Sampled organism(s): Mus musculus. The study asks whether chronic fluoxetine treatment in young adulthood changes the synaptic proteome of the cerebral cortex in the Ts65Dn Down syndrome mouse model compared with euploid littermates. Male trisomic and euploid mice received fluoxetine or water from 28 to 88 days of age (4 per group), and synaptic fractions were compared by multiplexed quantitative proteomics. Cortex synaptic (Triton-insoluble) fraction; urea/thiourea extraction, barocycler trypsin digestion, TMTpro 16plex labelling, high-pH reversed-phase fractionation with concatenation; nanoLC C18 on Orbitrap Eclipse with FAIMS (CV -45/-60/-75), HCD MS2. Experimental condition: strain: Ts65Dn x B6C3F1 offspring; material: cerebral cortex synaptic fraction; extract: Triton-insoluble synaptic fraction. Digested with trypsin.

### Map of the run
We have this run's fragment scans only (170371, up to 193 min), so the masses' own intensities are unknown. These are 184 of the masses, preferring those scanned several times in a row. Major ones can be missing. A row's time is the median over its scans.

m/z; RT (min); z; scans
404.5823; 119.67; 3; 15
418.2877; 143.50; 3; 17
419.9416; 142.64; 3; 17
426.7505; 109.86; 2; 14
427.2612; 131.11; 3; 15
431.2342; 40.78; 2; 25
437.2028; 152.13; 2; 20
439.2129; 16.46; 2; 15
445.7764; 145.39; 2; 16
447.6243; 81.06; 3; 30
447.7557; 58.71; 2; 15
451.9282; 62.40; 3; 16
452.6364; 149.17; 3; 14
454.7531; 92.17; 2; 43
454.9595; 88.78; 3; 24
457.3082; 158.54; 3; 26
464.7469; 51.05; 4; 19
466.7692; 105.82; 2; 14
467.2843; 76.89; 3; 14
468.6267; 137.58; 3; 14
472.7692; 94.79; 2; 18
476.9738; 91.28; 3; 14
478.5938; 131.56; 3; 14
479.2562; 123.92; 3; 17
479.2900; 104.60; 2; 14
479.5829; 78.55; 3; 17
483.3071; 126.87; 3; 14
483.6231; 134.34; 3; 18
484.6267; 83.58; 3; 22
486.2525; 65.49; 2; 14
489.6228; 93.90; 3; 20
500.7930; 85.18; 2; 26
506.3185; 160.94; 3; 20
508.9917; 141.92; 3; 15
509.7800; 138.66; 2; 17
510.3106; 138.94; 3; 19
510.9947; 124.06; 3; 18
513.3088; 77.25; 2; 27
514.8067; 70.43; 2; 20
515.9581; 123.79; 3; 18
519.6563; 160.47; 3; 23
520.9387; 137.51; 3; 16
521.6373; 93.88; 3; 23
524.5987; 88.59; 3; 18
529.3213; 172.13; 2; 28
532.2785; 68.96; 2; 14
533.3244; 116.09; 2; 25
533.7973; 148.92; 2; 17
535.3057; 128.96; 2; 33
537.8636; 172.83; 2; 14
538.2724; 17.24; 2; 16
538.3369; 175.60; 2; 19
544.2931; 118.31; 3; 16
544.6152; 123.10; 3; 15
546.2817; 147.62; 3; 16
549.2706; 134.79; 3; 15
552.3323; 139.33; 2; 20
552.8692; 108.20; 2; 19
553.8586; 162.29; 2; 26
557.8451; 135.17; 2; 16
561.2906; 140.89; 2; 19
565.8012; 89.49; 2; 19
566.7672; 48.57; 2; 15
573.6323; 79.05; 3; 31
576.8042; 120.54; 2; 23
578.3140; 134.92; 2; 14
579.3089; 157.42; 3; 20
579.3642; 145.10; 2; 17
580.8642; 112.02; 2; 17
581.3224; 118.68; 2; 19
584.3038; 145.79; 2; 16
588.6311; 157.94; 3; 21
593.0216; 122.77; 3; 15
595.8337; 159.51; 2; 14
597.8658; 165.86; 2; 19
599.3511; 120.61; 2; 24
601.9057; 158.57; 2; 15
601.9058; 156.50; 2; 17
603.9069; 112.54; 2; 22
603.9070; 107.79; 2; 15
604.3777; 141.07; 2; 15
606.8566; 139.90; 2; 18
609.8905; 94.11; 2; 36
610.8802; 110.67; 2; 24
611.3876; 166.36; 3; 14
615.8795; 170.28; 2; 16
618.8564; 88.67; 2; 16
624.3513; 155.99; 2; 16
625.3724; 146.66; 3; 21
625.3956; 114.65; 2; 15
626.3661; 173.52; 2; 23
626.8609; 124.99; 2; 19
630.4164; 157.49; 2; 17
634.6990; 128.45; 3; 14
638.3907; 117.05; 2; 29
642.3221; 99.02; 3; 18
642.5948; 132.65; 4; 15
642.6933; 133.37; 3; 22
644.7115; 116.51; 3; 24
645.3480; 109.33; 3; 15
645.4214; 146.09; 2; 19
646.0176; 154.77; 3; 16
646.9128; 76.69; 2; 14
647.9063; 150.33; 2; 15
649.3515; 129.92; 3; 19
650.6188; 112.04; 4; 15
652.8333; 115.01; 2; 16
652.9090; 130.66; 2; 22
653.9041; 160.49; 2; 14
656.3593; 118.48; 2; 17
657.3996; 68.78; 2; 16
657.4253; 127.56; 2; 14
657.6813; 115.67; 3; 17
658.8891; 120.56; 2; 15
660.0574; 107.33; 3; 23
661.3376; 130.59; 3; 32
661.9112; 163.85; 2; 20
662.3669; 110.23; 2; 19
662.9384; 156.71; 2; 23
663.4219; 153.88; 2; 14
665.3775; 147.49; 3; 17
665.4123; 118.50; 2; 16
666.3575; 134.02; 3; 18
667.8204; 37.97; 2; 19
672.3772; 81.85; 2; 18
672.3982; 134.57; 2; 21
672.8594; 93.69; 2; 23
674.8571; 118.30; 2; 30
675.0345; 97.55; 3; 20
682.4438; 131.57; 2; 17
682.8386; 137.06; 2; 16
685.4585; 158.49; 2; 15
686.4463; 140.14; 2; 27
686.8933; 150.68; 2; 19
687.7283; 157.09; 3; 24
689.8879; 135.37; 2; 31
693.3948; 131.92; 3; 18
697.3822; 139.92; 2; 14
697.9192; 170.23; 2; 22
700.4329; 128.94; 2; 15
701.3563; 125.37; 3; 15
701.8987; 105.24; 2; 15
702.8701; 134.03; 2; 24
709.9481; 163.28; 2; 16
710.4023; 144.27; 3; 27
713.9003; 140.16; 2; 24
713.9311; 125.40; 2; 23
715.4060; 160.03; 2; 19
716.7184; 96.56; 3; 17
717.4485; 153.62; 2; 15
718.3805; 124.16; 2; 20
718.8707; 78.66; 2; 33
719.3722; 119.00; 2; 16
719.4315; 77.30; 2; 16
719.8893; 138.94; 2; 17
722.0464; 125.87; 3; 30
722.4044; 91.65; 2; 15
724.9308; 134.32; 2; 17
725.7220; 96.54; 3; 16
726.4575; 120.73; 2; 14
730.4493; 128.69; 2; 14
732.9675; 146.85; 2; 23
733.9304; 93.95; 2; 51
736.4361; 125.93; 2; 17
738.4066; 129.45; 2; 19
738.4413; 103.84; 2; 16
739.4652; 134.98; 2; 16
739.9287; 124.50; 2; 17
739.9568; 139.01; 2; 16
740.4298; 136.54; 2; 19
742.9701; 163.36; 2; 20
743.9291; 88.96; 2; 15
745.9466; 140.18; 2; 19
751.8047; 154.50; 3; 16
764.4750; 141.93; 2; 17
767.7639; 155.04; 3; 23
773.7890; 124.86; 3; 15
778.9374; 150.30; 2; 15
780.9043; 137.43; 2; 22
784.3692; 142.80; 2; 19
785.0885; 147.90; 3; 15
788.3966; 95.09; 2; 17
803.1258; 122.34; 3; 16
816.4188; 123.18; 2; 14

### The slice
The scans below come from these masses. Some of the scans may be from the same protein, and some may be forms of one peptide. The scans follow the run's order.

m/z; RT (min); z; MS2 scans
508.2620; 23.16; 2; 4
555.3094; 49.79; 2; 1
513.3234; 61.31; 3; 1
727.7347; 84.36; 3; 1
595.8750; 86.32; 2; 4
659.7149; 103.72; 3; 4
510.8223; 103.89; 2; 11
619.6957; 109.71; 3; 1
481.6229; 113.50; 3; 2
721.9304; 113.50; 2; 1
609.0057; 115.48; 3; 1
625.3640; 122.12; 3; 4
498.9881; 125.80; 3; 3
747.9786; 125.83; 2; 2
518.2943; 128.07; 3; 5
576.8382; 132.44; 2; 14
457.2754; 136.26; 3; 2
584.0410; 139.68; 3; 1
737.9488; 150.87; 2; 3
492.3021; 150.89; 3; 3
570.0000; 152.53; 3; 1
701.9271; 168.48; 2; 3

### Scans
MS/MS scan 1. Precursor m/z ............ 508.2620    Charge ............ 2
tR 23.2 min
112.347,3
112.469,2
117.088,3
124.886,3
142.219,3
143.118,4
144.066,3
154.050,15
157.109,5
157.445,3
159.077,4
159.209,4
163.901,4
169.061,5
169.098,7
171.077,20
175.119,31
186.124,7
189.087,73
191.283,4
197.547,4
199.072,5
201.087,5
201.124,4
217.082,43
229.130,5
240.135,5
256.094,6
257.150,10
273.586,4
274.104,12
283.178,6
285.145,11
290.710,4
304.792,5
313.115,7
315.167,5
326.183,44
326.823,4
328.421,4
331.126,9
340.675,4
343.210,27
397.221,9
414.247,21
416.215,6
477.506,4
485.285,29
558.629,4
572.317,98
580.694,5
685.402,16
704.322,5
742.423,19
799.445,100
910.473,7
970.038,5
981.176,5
Suggested sequence: SEGGLSAAPAR, 99%
Protein: AP-3 complex subunit sigma-2 (Ap3s2, Q8BSZ2)
Annotation: 157.109: y1-H2O, 159.077: internal SA, 169.098: internal AP, 175.119: y1, 189.087: a2, 199.072: b2-H2O, 201.124: internal LS, 217.082: b2, 229.130: y2-NH3, 240.135: internal AAP, 256.094: b3-H2O, 274.104: b3, 313.115: b4-H2O, 315.167: internal GGLS, 326.183: y3-NH3, 331.126: b4, 343.210: y3, 397.221: y4-NH3, 414.247: y4, 485.285: y5, 572.317: y6, 685.402: y7, 742.423: y8, 799.445: y9, 910.473: y10-H2O

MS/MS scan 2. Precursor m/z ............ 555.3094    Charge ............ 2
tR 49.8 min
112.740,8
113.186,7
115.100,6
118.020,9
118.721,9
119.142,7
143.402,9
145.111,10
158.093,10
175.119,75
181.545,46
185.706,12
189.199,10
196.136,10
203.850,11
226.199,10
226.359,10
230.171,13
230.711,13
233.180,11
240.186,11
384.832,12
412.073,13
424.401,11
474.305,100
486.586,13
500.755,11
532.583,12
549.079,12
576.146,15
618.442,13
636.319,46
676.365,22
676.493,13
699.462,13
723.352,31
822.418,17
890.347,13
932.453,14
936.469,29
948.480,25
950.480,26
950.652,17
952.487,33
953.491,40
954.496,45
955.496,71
Suggested sequence: [TMTpro]-ESDSVLR, 65%
Protein: Aspartate aminotransferase, cytoplasmic (Got1, P05201), if the peptide is right
Annotation: 158.093: y1-NH3, 175.119: y1, 474.305: y4, 636.319: b3, 676.365: y6, 723.352: b4, 822.418: b5

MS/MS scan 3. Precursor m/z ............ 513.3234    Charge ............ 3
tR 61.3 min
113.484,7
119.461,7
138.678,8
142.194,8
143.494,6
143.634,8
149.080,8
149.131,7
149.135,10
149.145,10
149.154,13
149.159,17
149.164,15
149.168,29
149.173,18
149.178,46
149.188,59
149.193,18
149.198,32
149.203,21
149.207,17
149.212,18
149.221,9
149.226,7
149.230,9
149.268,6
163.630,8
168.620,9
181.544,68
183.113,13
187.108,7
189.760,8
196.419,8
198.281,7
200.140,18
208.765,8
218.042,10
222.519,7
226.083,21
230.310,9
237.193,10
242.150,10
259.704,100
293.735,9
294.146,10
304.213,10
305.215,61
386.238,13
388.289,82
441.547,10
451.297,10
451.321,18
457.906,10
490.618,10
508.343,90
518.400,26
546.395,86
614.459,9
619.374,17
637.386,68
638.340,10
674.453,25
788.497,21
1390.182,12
Suggested sequence: K[TMTpro]LQNLEGK[TMTpro], 90%
Protein: ADP-ribosylation factor GTPase-activating protein 2 (Arfgap2, Q99K28)
Annotation: 305.215: whole tag, 386.238: b4-NH3^2, 451.297: b5^2, 451.321: y1, 508.343: y2, 518.400: a2, 546.395: b2, 619.374: y3-H2O, 637.386: y3, 674.453: b3, 788.497: b4

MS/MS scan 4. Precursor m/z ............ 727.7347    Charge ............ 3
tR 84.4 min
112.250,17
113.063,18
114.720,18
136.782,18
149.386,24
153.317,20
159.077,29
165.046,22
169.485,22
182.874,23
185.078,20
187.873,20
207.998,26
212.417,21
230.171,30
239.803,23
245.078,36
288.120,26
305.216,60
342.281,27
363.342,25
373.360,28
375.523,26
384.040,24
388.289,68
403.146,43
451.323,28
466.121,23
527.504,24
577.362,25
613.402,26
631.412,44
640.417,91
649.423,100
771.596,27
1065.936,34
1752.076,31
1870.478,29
Suggested sequence: SAEDEAADLPTK[TMTpro]PTK[TMTpro], 90%
Protein: PEST proteolytic signal-containing nuclear protein (Pcnp, Q6P8I4)
Annotation: 159.077: b2, 288.120: b3, 305.216: whole tag, 403.146: b4, 451.323: y1, 631.412: y3-H2O, 640.417: y6^2, 649.423: y3

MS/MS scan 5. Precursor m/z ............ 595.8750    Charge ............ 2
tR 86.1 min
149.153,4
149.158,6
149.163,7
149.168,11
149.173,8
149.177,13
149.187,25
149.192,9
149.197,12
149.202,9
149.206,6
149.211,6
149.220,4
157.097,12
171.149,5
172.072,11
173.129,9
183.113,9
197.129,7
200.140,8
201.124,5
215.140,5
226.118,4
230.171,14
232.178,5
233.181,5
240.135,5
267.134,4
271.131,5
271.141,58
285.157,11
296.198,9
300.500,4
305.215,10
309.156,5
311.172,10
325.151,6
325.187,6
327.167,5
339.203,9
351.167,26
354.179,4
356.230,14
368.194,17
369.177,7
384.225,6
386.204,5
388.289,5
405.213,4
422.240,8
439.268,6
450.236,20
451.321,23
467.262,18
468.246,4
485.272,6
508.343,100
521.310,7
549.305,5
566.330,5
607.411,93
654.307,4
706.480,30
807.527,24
Suggested sequence: VGNLTVVGK[TMTpro], 99%
Protein: Aspartate aminotransferase, cytoplasmic (Got1, P05201)
Annotation: 157.097: b2, 172.072: internal GN, 173.129: internal TV-CO, 183.113: internal TV-H2O, 197.129: internal LT-H2O, 201.124: internal TV, 215.140: internal LT, 271.141: b3, 285.157: internal GNL, 305.215: whole tag, 356.230: a4, 384.225: b4, 386.204: internal GNLT, 451.321: y1, 467.262: b5-H2O, 468.246: b5-NH3, 485.272: b5, 508.343: y2, 566.330: b6-H2O, 607.411: y3, 706.480: y4, 807.527: y5

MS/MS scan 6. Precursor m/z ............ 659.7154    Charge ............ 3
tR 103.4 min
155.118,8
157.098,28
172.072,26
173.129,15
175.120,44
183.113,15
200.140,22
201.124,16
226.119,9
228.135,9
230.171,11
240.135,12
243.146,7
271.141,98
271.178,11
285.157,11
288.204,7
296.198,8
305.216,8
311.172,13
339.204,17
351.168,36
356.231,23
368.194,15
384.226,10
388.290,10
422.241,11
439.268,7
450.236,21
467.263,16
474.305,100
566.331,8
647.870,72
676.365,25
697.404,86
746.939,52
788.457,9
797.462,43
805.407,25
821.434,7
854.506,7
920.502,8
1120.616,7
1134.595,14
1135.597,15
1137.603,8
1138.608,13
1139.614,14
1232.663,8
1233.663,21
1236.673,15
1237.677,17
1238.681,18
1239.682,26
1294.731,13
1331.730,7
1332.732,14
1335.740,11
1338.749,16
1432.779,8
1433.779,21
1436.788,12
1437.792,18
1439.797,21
Against scan 5, the neutral mass is about 786.39 Da heavier. The peaks in common include that scan's b2, b3 and b4. Shifted by that mass: that scan's y2 to 1294.731 (y9 here).
Suggested sequence: VGNLTVVGK[TMTpro]ESDSVLR, 99%
Protein: Aspartate aminotransferase, cytoplasmic (Got1, P05201)
Annotation: 157.098: b2, 172.072: internal GN, 173.129: internal TV-CO, 175.120: y1, 183.113: internal TV-H2O, 200.140: internal NL-CO, 201.124: internal TV, 228.135: internal NL, 243.146: a3, 271.141: b3, 271.178: y2-NH3, 285.157: internal GNL, 288.204: y2, 305.216: whole tag, 356.231: a4, 384.226: b4, 467.263: b5-H2O, 474.305: y4, 566.331: b6-H2O, 647.870: y9^2, 676.365: y6, 697.404: y10^2, 746.939: y11^2, 788.457: y12-H2O^2, 797.462: y12^2, 805.407: y7, 1294.731: y9

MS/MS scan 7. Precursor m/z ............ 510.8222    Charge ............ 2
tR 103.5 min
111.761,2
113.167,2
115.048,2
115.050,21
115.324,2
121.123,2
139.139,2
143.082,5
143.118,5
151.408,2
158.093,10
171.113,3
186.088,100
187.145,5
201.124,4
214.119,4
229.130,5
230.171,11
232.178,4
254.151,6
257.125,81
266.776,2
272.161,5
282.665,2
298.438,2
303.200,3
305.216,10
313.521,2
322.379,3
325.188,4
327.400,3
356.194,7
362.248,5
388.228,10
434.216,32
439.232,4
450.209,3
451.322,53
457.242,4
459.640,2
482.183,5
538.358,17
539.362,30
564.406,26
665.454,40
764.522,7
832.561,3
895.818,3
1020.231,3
Suggested sequence: GQALSIK[TMTpro], 80%
Protein: Protein 4.2 (Epb42, P49222), if the peptide is right
Annotation: 158.093: a2, 186.088: b2, 201.124: internal LS, 229.130: a3, 254.151: internal ALS-H2O, 257.125: b3, 272.161: internal ALS, 305.216: whole tag, 439.232: b5-H2O, 451.322: y1, 457.242: b5, 564.406: y2, 764.522: y4

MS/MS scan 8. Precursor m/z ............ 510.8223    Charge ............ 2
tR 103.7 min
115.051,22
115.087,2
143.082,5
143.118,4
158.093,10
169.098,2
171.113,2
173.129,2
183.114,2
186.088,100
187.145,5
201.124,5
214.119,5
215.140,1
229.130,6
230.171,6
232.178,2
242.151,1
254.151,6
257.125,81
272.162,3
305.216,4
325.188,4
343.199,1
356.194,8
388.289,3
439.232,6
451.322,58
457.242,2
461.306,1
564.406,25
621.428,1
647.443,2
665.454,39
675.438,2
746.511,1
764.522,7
Suggested sequence: GQALSIK[TMTpro], 80%
Protein: Protein 4.2 (Epb42, P49222), if the peptide is right
Annotation: 158.093: a2, 173.129: internal LS-CO, 183.114: internal LS-H2O, 186.088: b2, 201.124: internal LS, 229.130: a3, 254.151: internal ALS-H2O, 257.125: b3, 272.162: internal ALS, 305.216: whole tag, 439.232: b5-H2O, 451.322: y1, 457.242: b5, 564.406: y2, 746.511: y4-H2O, 764.522: y4

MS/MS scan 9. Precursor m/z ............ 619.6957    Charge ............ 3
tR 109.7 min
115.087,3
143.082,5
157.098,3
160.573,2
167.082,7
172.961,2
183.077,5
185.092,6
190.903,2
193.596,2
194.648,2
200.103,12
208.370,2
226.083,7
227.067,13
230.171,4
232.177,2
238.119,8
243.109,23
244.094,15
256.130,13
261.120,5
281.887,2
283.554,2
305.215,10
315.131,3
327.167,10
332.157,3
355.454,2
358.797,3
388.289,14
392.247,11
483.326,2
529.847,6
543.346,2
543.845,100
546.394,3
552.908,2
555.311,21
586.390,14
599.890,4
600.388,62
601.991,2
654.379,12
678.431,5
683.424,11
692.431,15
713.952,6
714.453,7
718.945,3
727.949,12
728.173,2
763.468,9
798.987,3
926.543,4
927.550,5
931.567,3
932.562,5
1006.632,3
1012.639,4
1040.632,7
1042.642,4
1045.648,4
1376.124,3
Suggested sequence: [TMTpro]-SYVK[TMTpro]LPSAAAQN, 99%
Protein: Large ribosomal subunit protein uL2m (Mrpl2, Q9D773)
Annotation: 115.087: internal AA-CO, 143.082: internal AA, 157.098: internal PS-CO, 167.082: internal PS-H2O, 185.092: internal PS, 200.103: internal AQ, 238.119: internal PSA-H2O, 243.109: y2-H2O, 244.094: y2-NH3, 256.130: internal PSA, 261.120: y2, 305.215: whole tag, 315.131: y3-NH3, 327.167: internal PSAA, 332.157: y3, 392.247: b1, 543.845: b4^2, 546.394: internal K[TMTpro]L, 555.311: b2, 600.388: b5^2, 654.379: b3, 683.424: b7-H2O^2, 692.431: b7^2, 718.945: b8-H2O^2, 727.949: b8^2, 763.468: b9^2, 798.987: b10^2

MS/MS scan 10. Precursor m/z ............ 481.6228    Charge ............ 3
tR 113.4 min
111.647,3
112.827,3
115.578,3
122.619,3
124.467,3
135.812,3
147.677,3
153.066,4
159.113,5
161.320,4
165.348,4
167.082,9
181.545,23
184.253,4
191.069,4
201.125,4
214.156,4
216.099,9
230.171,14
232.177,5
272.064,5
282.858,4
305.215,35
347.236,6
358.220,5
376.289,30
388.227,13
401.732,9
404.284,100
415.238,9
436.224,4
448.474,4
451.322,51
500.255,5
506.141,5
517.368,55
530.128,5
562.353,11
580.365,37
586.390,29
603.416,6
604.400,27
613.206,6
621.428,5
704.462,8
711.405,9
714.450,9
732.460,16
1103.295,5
Suggested sequence: [TMTpro]-VLSQMEK[TMTpro], 99%
Protein: Aspartate aminotransferase, cytoplasmic (Got1, P05201)
Annotation: 201.125: internal LS, 216.099: internal SQ, 305.215: whole tag, 376.289: a1, 404.284: b1, 451.322: y1, 517.368: b2, 562.353: y2-H2O, 580.365: y2, 586.390: b3-H2O, 604.400: b3, 704.462: a4, 711.405: y3, 714.450: b4-H2O, 732.460: b4

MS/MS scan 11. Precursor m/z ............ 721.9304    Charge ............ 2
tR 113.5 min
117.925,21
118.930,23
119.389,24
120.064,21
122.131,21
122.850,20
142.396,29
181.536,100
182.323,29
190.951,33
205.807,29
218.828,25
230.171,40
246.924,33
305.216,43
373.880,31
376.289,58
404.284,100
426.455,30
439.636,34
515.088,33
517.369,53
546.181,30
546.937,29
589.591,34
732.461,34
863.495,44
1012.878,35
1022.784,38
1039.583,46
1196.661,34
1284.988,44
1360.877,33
Same neutral mass as scan 10, in a different charge state and at about the same time. Recurring here: that scan's b1, b2 and b4.
Suggested sequence: [TMTpro]-VLSQMEK[TMTpro], 95%
Protein: Aspartate aminotransferase, cytoplasmic (Got1, P05201)
Annotation: 305.216: whole tag, 376.289: a1, 404.284: b1, 517.369: b2, 732.461: b4, 863.495: b5, 1039.583: y6

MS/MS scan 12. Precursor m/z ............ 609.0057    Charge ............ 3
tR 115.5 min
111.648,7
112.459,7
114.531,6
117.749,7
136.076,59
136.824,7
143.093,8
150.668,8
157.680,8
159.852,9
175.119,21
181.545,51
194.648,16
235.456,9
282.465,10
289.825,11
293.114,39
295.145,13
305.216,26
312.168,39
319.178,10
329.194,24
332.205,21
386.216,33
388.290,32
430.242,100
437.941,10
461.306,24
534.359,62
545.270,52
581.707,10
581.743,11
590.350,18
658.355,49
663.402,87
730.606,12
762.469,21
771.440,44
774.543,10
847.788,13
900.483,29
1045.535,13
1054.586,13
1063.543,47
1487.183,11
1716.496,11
Suggested sequence: TK[TMTpro]EVYELLDTPGR, 99%
Protein: Bifunctional phosphoribosylaminoimidazole carboxylase/phosphoribosylaminoimidazole succinocarboxamide synthetase (Paics, Q9DCL9)
Annotation: 136.076: imm. Y, 175.119: y1, 293.114: internal YE, 305.216: whole tag, 312.168: y3-NH3, 329.194: y3, 332.205: b3^2, 430.242: y4, 534.359: b2, 545.270: y5, 658.355: y6, 663.402: b3, 762.469: b4, 771.440: y7, 900.483: y8, 1045.535: y9-H2O, 1054.586: b6, 1063.543: y9

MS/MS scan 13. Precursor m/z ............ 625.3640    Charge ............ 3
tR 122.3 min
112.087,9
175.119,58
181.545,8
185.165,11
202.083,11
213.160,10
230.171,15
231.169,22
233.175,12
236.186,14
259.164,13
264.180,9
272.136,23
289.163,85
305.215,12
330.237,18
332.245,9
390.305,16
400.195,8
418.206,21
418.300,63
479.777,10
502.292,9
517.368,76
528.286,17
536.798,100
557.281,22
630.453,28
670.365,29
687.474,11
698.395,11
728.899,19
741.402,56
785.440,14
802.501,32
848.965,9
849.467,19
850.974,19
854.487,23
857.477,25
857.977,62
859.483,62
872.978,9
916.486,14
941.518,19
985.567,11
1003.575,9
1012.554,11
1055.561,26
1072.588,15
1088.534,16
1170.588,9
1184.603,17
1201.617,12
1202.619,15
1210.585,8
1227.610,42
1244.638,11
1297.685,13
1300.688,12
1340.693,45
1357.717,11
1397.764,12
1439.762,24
Suggested sequence: [TMTpro]-LVLGDNSLAIRENR, 99%
Protein: Aspartate aminotransferase, cytoplasmic (Got1, P05201)
Annotation: 112.087: imm. R-NH3, 175.119: y1, 185.165: internal VL-CO, 202.083: internal NS, 213.160: internal VL, 272.136: y2-NH3, 289.163: y2, 305.215: whole tag, 390.305: a1, 400.195: y3-H2O, 418.206: y3, 418.300: b1, 479.777: y8^2, 517.368: b2, 528.286: y9-NH3^2, 536.798: y9^2, 557.281: y4-NH3, 630.453: b3, 670.365: y5-NH3, 687.474: b4, 728.899: y13^2, 741.402: y6-NH3, 802.501: b5, 854.487: y7-NH3, 941.518: y8-NH3, 985.567: b7-H2O, 1003.575: b7, 1055.561: y9-NH3, 1072.588: y9, 1170.588: y10-NH3, 1227.610: y11-NH3, 1244.638: y11, 1340.693: y12-NH3, 1357.717: y12, 1439.762: y13-NH3

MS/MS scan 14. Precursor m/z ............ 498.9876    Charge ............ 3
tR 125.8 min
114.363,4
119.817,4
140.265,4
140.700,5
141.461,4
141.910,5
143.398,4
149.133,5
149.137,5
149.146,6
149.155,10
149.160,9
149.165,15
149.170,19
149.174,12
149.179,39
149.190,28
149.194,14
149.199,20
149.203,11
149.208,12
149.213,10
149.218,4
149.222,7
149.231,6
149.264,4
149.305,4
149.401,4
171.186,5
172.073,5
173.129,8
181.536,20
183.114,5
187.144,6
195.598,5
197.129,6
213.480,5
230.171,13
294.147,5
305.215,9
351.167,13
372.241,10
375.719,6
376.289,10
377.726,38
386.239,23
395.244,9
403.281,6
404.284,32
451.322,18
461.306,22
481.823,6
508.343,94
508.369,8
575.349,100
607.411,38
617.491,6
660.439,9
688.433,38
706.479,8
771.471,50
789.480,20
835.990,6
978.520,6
Against scan 5, this peptide measures about 304.21 Da heavier. Recurring here: scan 5's y1, y2, y3 and y4. Moved by the same mass: scan 5's b2 to 461.306, b3 to 575.349, b4 to 688.433, b5 to 789.480.
Suggested sequence: [TMTpro]-VGNLTVVGK[TMTpro], 99%
Protein: Aspartate aminotransferase, cytoplasmic (Got1, P05201)
Annotation: 172.073: internal GN, 305.215: whole tag, 376.289: a1, 404.284: b1, 451.322: y1, 461.306: b2, 508.343: y2, 575.349: b3, 607.411: y3, 660.439: a4, 688.433: b4, 706.479: y4, 771.471: b5-H2O, 789.480: b5

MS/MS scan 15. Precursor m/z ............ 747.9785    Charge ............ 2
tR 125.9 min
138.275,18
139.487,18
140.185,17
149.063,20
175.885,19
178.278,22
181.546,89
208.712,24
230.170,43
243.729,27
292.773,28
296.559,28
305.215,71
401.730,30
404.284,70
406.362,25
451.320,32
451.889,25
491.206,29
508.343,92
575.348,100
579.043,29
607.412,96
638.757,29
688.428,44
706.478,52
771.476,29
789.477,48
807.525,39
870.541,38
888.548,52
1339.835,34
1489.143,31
Same neutral mass as scan 14, at another charge and at about the same time. The peaks in common include that scan's b1, b3, b4, b5, y1, y2, y3 and y4.
Suggested sequence: [TMTpro]-VGNLTVVGK[TMTpro], 99%
Protein: Aspartate aminotransferase, cytoplasmic (Got1, P05201)
Annotation: 305.215: whole tag, 404.284: b1, 451.320: y1, 508.343: y2, 575.348: b3, 607.412: y3, 688.428: b4, 706.478: y4, 771.476: b5-H2O, 789.477: b5, 807.525: y5, 870.541: b6-H2O, 888.548: b6

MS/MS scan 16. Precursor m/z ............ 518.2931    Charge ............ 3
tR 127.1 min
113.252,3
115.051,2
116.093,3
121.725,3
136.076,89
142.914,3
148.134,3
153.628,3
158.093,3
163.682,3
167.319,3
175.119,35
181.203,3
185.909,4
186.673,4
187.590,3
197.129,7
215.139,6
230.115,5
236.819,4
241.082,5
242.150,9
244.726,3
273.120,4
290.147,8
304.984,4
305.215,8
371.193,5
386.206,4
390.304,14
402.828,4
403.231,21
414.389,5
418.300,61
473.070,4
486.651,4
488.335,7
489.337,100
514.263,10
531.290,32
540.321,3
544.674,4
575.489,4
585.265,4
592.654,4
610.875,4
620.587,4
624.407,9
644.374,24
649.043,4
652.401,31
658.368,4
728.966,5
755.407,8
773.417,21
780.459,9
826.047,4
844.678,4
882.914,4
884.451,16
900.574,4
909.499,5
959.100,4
Suggested sequence: [TMTpro]-LAYQELQIDR, 99%
Protein: ADP-ribosylation factor GTPase-activating protein 2 (Arfgap2, Q99K28)
Annotation: 136.076: imm. Y, 158.093: y1-NH3, 175.119: y1, 242.150: internal LQ, 273.120: y2-NH3, 290.147: y2, 305.215: whole tag, 371.193: internal QEL, 386.206: y3-NH3, 390.304: a1, 403.231: y3, 418.300: b1, 489.337: b2, 514.263: y4-NH3, 531.290: y4, 624.407: a3, 644.374: y5, 652.401: b3, 755.407: y6-H2O, 773.417: y6, 780.459: b4, 884.451: y7-NH3, 909.499: b5

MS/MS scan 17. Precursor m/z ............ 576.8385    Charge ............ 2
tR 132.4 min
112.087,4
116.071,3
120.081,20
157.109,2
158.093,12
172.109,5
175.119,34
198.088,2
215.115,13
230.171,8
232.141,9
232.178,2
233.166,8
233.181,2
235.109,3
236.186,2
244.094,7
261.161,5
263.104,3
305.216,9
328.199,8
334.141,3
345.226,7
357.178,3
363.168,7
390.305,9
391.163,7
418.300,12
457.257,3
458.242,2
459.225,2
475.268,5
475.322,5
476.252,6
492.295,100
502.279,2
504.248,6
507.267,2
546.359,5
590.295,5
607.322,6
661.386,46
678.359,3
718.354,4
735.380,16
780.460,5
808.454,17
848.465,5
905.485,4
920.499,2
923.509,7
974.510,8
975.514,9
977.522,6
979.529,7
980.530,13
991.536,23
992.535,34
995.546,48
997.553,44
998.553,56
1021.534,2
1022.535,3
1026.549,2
Suggested sequence: [TMTpro]-IGADFLGR, 99%
Protein: Aspartate aminotransferase, cytoplasmic (Got1, P05201)
Annotation: 112.087: imm. R-NH3, 120.081: imm. F, 157.109: y1-H2O, 158.093: y1-NH3, 175.119: y1, 215.115: y2-NH3, 232.141: y2, 233.166: internal FL-CO, 235.109: internal DF-CO, 244.094: internal GAD, 261.161: internal FL, 263.104: internal DF, 305.216: whole tag, 328.199: y3-NH3, 334.141: internal ADF, 345.226: y3, 390.305: a1, 391.163: internal GADF, 418.300: b1, 475.268: y4-NH3, 475.322: b2, 492.295: y4, 546.359: b3, 590.295: y5-NH3, 607.322: y5, 661.386: b4, 678.359: y6, 718.354: y7-NH3, 735.380: y7, 780.460: a5, 808.454: b5

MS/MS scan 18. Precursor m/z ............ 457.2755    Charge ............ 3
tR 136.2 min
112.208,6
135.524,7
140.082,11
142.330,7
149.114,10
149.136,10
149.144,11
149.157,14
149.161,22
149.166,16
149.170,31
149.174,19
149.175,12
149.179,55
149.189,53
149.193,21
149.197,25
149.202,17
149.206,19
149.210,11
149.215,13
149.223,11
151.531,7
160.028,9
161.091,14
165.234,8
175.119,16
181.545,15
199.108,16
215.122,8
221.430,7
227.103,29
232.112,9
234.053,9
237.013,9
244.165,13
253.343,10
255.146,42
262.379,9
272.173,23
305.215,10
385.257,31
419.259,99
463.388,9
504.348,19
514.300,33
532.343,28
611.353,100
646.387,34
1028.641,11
Suggested sequence: [TMTpro]-NINLPEIPR, 99%
Protein: AP-3 complex subunit sigma-2 (Ap3s2, Q8BSZ2)
Annotation: 175.119: y1, 199.108: internal PE-CO, 227.103: internal PE, 255.146: y2-NH3, 272.173: y2, 305.215: whole tag, 385.257: y3, 419.259: b1, 504.348: a2, 514.300: y4, 532.343: b2, 611.353: y5, 646.387: b3

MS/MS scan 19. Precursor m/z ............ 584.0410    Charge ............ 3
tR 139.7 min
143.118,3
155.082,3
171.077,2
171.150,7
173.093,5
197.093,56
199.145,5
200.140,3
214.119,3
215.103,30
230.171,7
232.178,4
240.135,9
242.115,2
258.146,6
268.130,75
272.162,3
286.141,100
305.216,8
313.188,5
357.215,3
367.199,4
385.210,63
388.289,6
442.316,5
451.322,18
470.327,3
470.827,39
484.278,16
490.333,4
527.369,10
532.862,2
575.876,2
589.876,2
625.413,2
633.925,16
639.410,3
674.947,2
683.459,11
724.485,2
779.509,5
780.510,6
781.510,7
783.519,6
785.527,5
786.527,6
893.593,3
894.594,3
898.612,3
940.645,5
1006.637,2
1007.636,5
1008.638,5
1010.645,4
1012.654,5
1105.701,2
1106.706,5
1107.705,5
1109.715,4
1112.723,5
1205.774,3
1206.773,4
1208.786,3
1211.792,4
Suggested sequence: [Acetyl]-ATAVVVNIGK[TMTpro]K[TMTpro], 99%
Protein: Bifunctional phosphoribosylaminoimidazole carboxylase/phosphoribosylaminoimidazole succinocarboxamide synthetase (Paics, Q9DCL9)
Annotation: 155.082: internal TA-H2O, 171.150: internal VV-CO, 173.093: internal TA, 197.093: b2-H2O, 199.145: internal VV, 214.119: internal VN, 215.103: b2, 258.146: a3, 268.130: b3-H2O, 272.162: internal TAV, 286.141: b3, 305.216: whole tag, 313.188: internal VVN, 357.215: a4, 367.199: b4-H2O, 385.210: b4, 442.316: y2^2, 451.322: y1, 470.827: y3^2, 484.278: b5, 490.333: internal GK[TMTpro], 527.369: y4^2, 575.876: y5-NH3^2, 625.413: y6-NH3^2, 633.925: y6^2, 674.947: y7-NH3^2, 683.459: y7^2, 724.485: y8-NH3^2, 940.645: y3

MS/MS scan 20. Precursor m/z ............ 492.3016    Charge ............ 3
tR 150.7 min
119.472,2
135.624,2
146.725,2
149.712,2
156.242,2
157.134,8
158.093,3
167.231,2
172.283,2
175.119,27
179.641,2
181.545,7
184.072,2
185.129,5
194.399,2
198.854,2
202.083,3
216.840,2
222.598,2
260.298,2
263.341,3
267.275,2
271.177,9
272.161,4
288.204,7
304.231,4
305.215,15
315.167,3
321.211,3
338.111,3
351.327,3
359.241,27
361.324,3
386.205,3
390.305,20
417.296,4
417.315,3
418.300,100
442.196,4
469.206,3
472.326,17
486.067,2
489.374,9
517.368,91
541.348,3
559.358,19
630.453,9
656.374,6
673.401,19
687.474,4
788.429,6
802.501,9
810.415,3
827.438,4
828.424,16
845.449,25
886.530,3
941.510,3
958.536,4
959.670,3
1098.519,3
Relative to scan 13, this peptide measures about 399.19 Da lighter. Shared peaks include scan 13's b1, b2, b3, b4, b5 and y1. Shifted by that mass: that scan's y9 to 673.401 (y6 here), y11 to 845.449 (y8 here), y12 to 958.536 (y9 here).
Suggested sequence: [TMTpro]-LVLGDNSLAIR, 99%
Protein: Aspartate aminotransferase, cytoplasmic (Got1, P05201)
Annotation: 157.134: internal LA-CO, 158.093: y1-NH3, 175.119: y1, 184.072: internal NS-H2O, 185.129: internal LA, 202.083: internal NS, 271.177: y2-NH3, 272.161: internal SLA, 288.204: y2, 305.215: whole tag, 315.167: internal NSL, 359.241: y3, 386.205: y7-NH3^2, 390.305: a1, 418.300: b1, 472.326: y4, 489.374: a2, 517.368: b2, 541.348: y5-H2O, 559.358: y5, 630.453: b3, 656.374: y6-NH3, 673.401: y6, 687.474: b4, 788.429: y7, 802.501: b5, 827.438: y8-H2O, 828.424: y8-NH3, 845.449: y8, 941.510: y9-NH3, 958.536: y9

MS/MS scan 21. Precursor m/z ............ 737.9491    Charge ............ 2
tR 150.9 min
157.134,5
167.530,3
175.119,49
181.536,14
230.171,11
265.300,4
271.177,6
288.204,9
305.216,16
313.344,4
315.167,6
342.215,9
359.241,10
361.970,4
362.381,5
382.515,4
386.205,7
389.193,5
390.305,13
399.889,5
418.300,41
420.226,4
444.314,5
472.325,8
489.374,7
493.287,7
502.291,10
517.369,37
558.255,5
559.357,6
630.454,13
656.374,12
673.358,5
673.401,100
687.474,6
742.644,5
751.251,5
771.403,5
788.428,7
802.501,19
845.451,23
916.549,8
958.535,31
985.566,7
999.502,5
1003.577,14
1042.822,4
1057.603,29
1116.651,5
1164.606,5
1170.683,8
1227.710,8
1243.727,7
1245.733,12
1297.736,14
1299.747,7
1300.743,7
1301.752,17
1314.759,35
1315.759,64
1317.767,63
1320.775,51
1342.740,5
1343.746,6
Same neutral mass as scan 20, at another charge and at about the same time. Shared peaks include scan 20's y2, y3, y4, y5, y6, y7, y8 and y9.
Suggested sequence: [TMTpro]-LVLGDNSLAIR, 99%
Protein: Aspartate aminotransferase, cytoplasmic (Got1, P05201)
Annotation: 175.119: y1, 271.177: y2-NH3, 288.204: y2, 305.216: whole tag, 315.167: internal NSL, 342.215: y3-NH3, 359.241: y3, 386.205: y7-NH3^2, 390.305: a1, 418.300: b1, 472.325: y4, 489.374: a2, 517.369: b2, 559.357: y5, 630.454: b3, 656.374: y6-NH3, 673.401: y6, 687.474: b4, 771.403: y7-NH3, 788.428: y7, 802.501: b5, 845.451: y8, 916.549: b6, 958.535: y9, 985.566: b7-H2O, 1003.577: b7, 1057.603: y10, 1170.683: b9-NH3

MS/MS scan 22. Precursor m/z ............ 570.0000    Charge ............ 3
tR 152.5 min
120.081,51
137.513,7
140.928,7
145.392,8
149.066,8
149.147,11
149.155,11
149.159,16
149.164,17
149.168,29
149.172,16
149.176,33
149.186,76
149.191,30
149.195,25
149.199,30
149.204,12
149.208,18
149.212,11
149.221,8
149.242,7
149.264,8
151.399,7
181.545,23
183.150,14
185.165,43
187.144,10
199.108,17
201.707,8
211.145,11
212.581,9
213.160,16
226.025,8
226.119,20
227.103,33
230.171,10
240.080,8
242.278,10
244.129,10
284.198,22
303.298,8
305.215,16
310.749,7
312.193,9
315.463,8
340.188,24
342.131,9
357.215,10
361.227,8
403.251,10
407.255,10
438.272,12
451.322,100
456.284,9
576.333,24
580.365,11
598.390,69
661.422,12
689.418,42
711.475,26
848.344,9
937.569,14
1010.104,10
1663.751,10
Suggested sequence: IVAATLSDPELFK[TMTpro], 99%
Protein: Aspartate aminotransferase, cytoplasmic (Got1, P05201)
Annotation: 120.081: imm. F, 185.165: a2, 213.160: b2, 226.119: internal AAT-H2O, 244.129: internal AAT, 284.198: b3, 305.215: whole tag, 340.188: internal PEL, 342.131: internal DPE, 357.215: internal AATL, 438.272: b5-H2O, 451.322: y1, 456.284: b5, 598.390: y2, 711.475: y3, 937.569: y5

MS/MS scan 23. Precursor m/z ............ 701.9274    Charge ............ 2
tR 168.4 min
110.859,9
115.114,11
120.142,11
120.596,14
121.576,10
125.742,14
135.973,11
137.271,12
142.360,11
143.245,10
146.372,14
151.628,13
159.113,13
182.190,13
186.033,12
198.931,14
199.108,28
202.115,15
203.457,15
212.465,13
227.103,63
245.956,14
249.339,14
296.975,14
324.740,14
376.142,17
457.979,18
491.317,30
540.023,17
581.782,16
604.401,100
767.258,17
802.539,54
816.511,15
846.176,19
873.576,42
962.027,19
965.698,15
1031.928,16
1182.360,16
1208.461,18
Suggested sequence: [TMTpro]-SVLVVAPEVSV, 90%
Protein: Protein 4.2 (Epb42, P49222)
Annotation: 491.317: b2, 604.401: b3, 802.539: b5, 873.576: b6

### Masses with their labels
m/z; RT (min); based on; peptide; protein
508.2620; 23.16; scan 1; SEGGLSAAPAR; Ap3s2
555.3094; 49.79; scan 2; [TMTpro]-ESDSVLR (uncertain); Got1, if the peptide is right
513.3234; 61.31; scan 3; K[TMTpro]LQNLEGK[TMTpro]; Arfgap2
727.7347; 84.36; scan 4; SAEDEAADLPTK[TMTpro]PTK[TMTpro]; Pcnp
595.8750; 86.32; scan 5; VGNLTVVGK[TMTpro]; Got1
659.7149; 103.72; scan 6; VGNLTVVGK[TMTpro]ESDSVLR; Got1
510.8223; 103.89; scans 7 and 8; GQALSIK[TMTpro] (uncertain); Epb42, if the peptide is right
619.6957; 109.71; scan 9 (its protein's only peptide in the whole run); [TMTpro]-SYVK[TMTpro]LPSAAAQN; Mrpl2 (rests on one peptide)
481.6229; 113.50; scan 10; [TMTpro]-VLSQMEK[TMTpro]; Got1
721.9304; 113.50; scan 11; [TMTpro]-VLSQMEK[TMTpro]; Got1
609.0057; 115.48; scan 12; TK[TMTpro]EVYELLDTPGR; Paics
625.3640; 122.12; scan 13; [TMTpro]-LVLGDNSLAIRENR; Got1
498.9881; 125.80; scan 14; [TMTpro]-VGNLTVVGK[TMTpro]; Got1
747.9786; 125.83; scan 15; [TMTpro]-VGNLTVVGK[TMTpro]; Got1
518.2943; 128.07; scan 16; [TMTpro]-LAYQELQIDR; Arfgap2
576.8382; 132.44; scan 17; [TMTpro]-IGADFLGR; Got1
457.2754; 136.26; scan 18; [TMTpro]-NINLPEIPR; Ap3s2
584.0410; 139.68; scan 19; [Acetyl]-ATAVVVNIGK[TMTpro]K[TMTpro]; Paics
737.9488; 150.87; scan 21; [TMTpro]-LVLGDNSLAIR; Got1
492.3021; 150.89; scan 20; [TMTpro]-LVLGDNSLAIR; Got1
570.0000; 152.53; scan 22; IVAATLSDPELFK[TMTpro]; Got1
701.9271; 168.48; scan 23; [TMTpro]-SVLVVAPEVSV; Epb42

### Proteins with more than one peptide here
- Scans 1 and 18: 2 peptides of AP-3 complex subunit sigma-2 (Ap3s2, Q8BSZ2). These scans cover residues 150-160 and 167-175 of its 193 residues.
- Scans 3 and 16: 2 peptides of ADP-ribosylation factor GTPase-activating protein 2 (Arfgap2, Q99K28). These scans cover residues 275-284 and 290-297 of its 520 residues.
- Scans 5, 6, 10, 11, 13, 14, 15, 17, 20, 21 and 22: 7 peptides of Aspartate aminotransferase, cytoplasmic (Got1, P05201). These scans cover residues 87-100, 115-122, 268-290 and 306-318 of its 413 residues. Scan 2 may belong here too.
- Scans 12 and 19: 2 peptides of Bifunctional phosphoribosylaminoimidazole carboxylase/phosphoribosylaminoimidazole succinocarboxamide synthetase (Paics, Q9DCL9). These scans cover residues 2-12 and 18-30 of its 425 residues.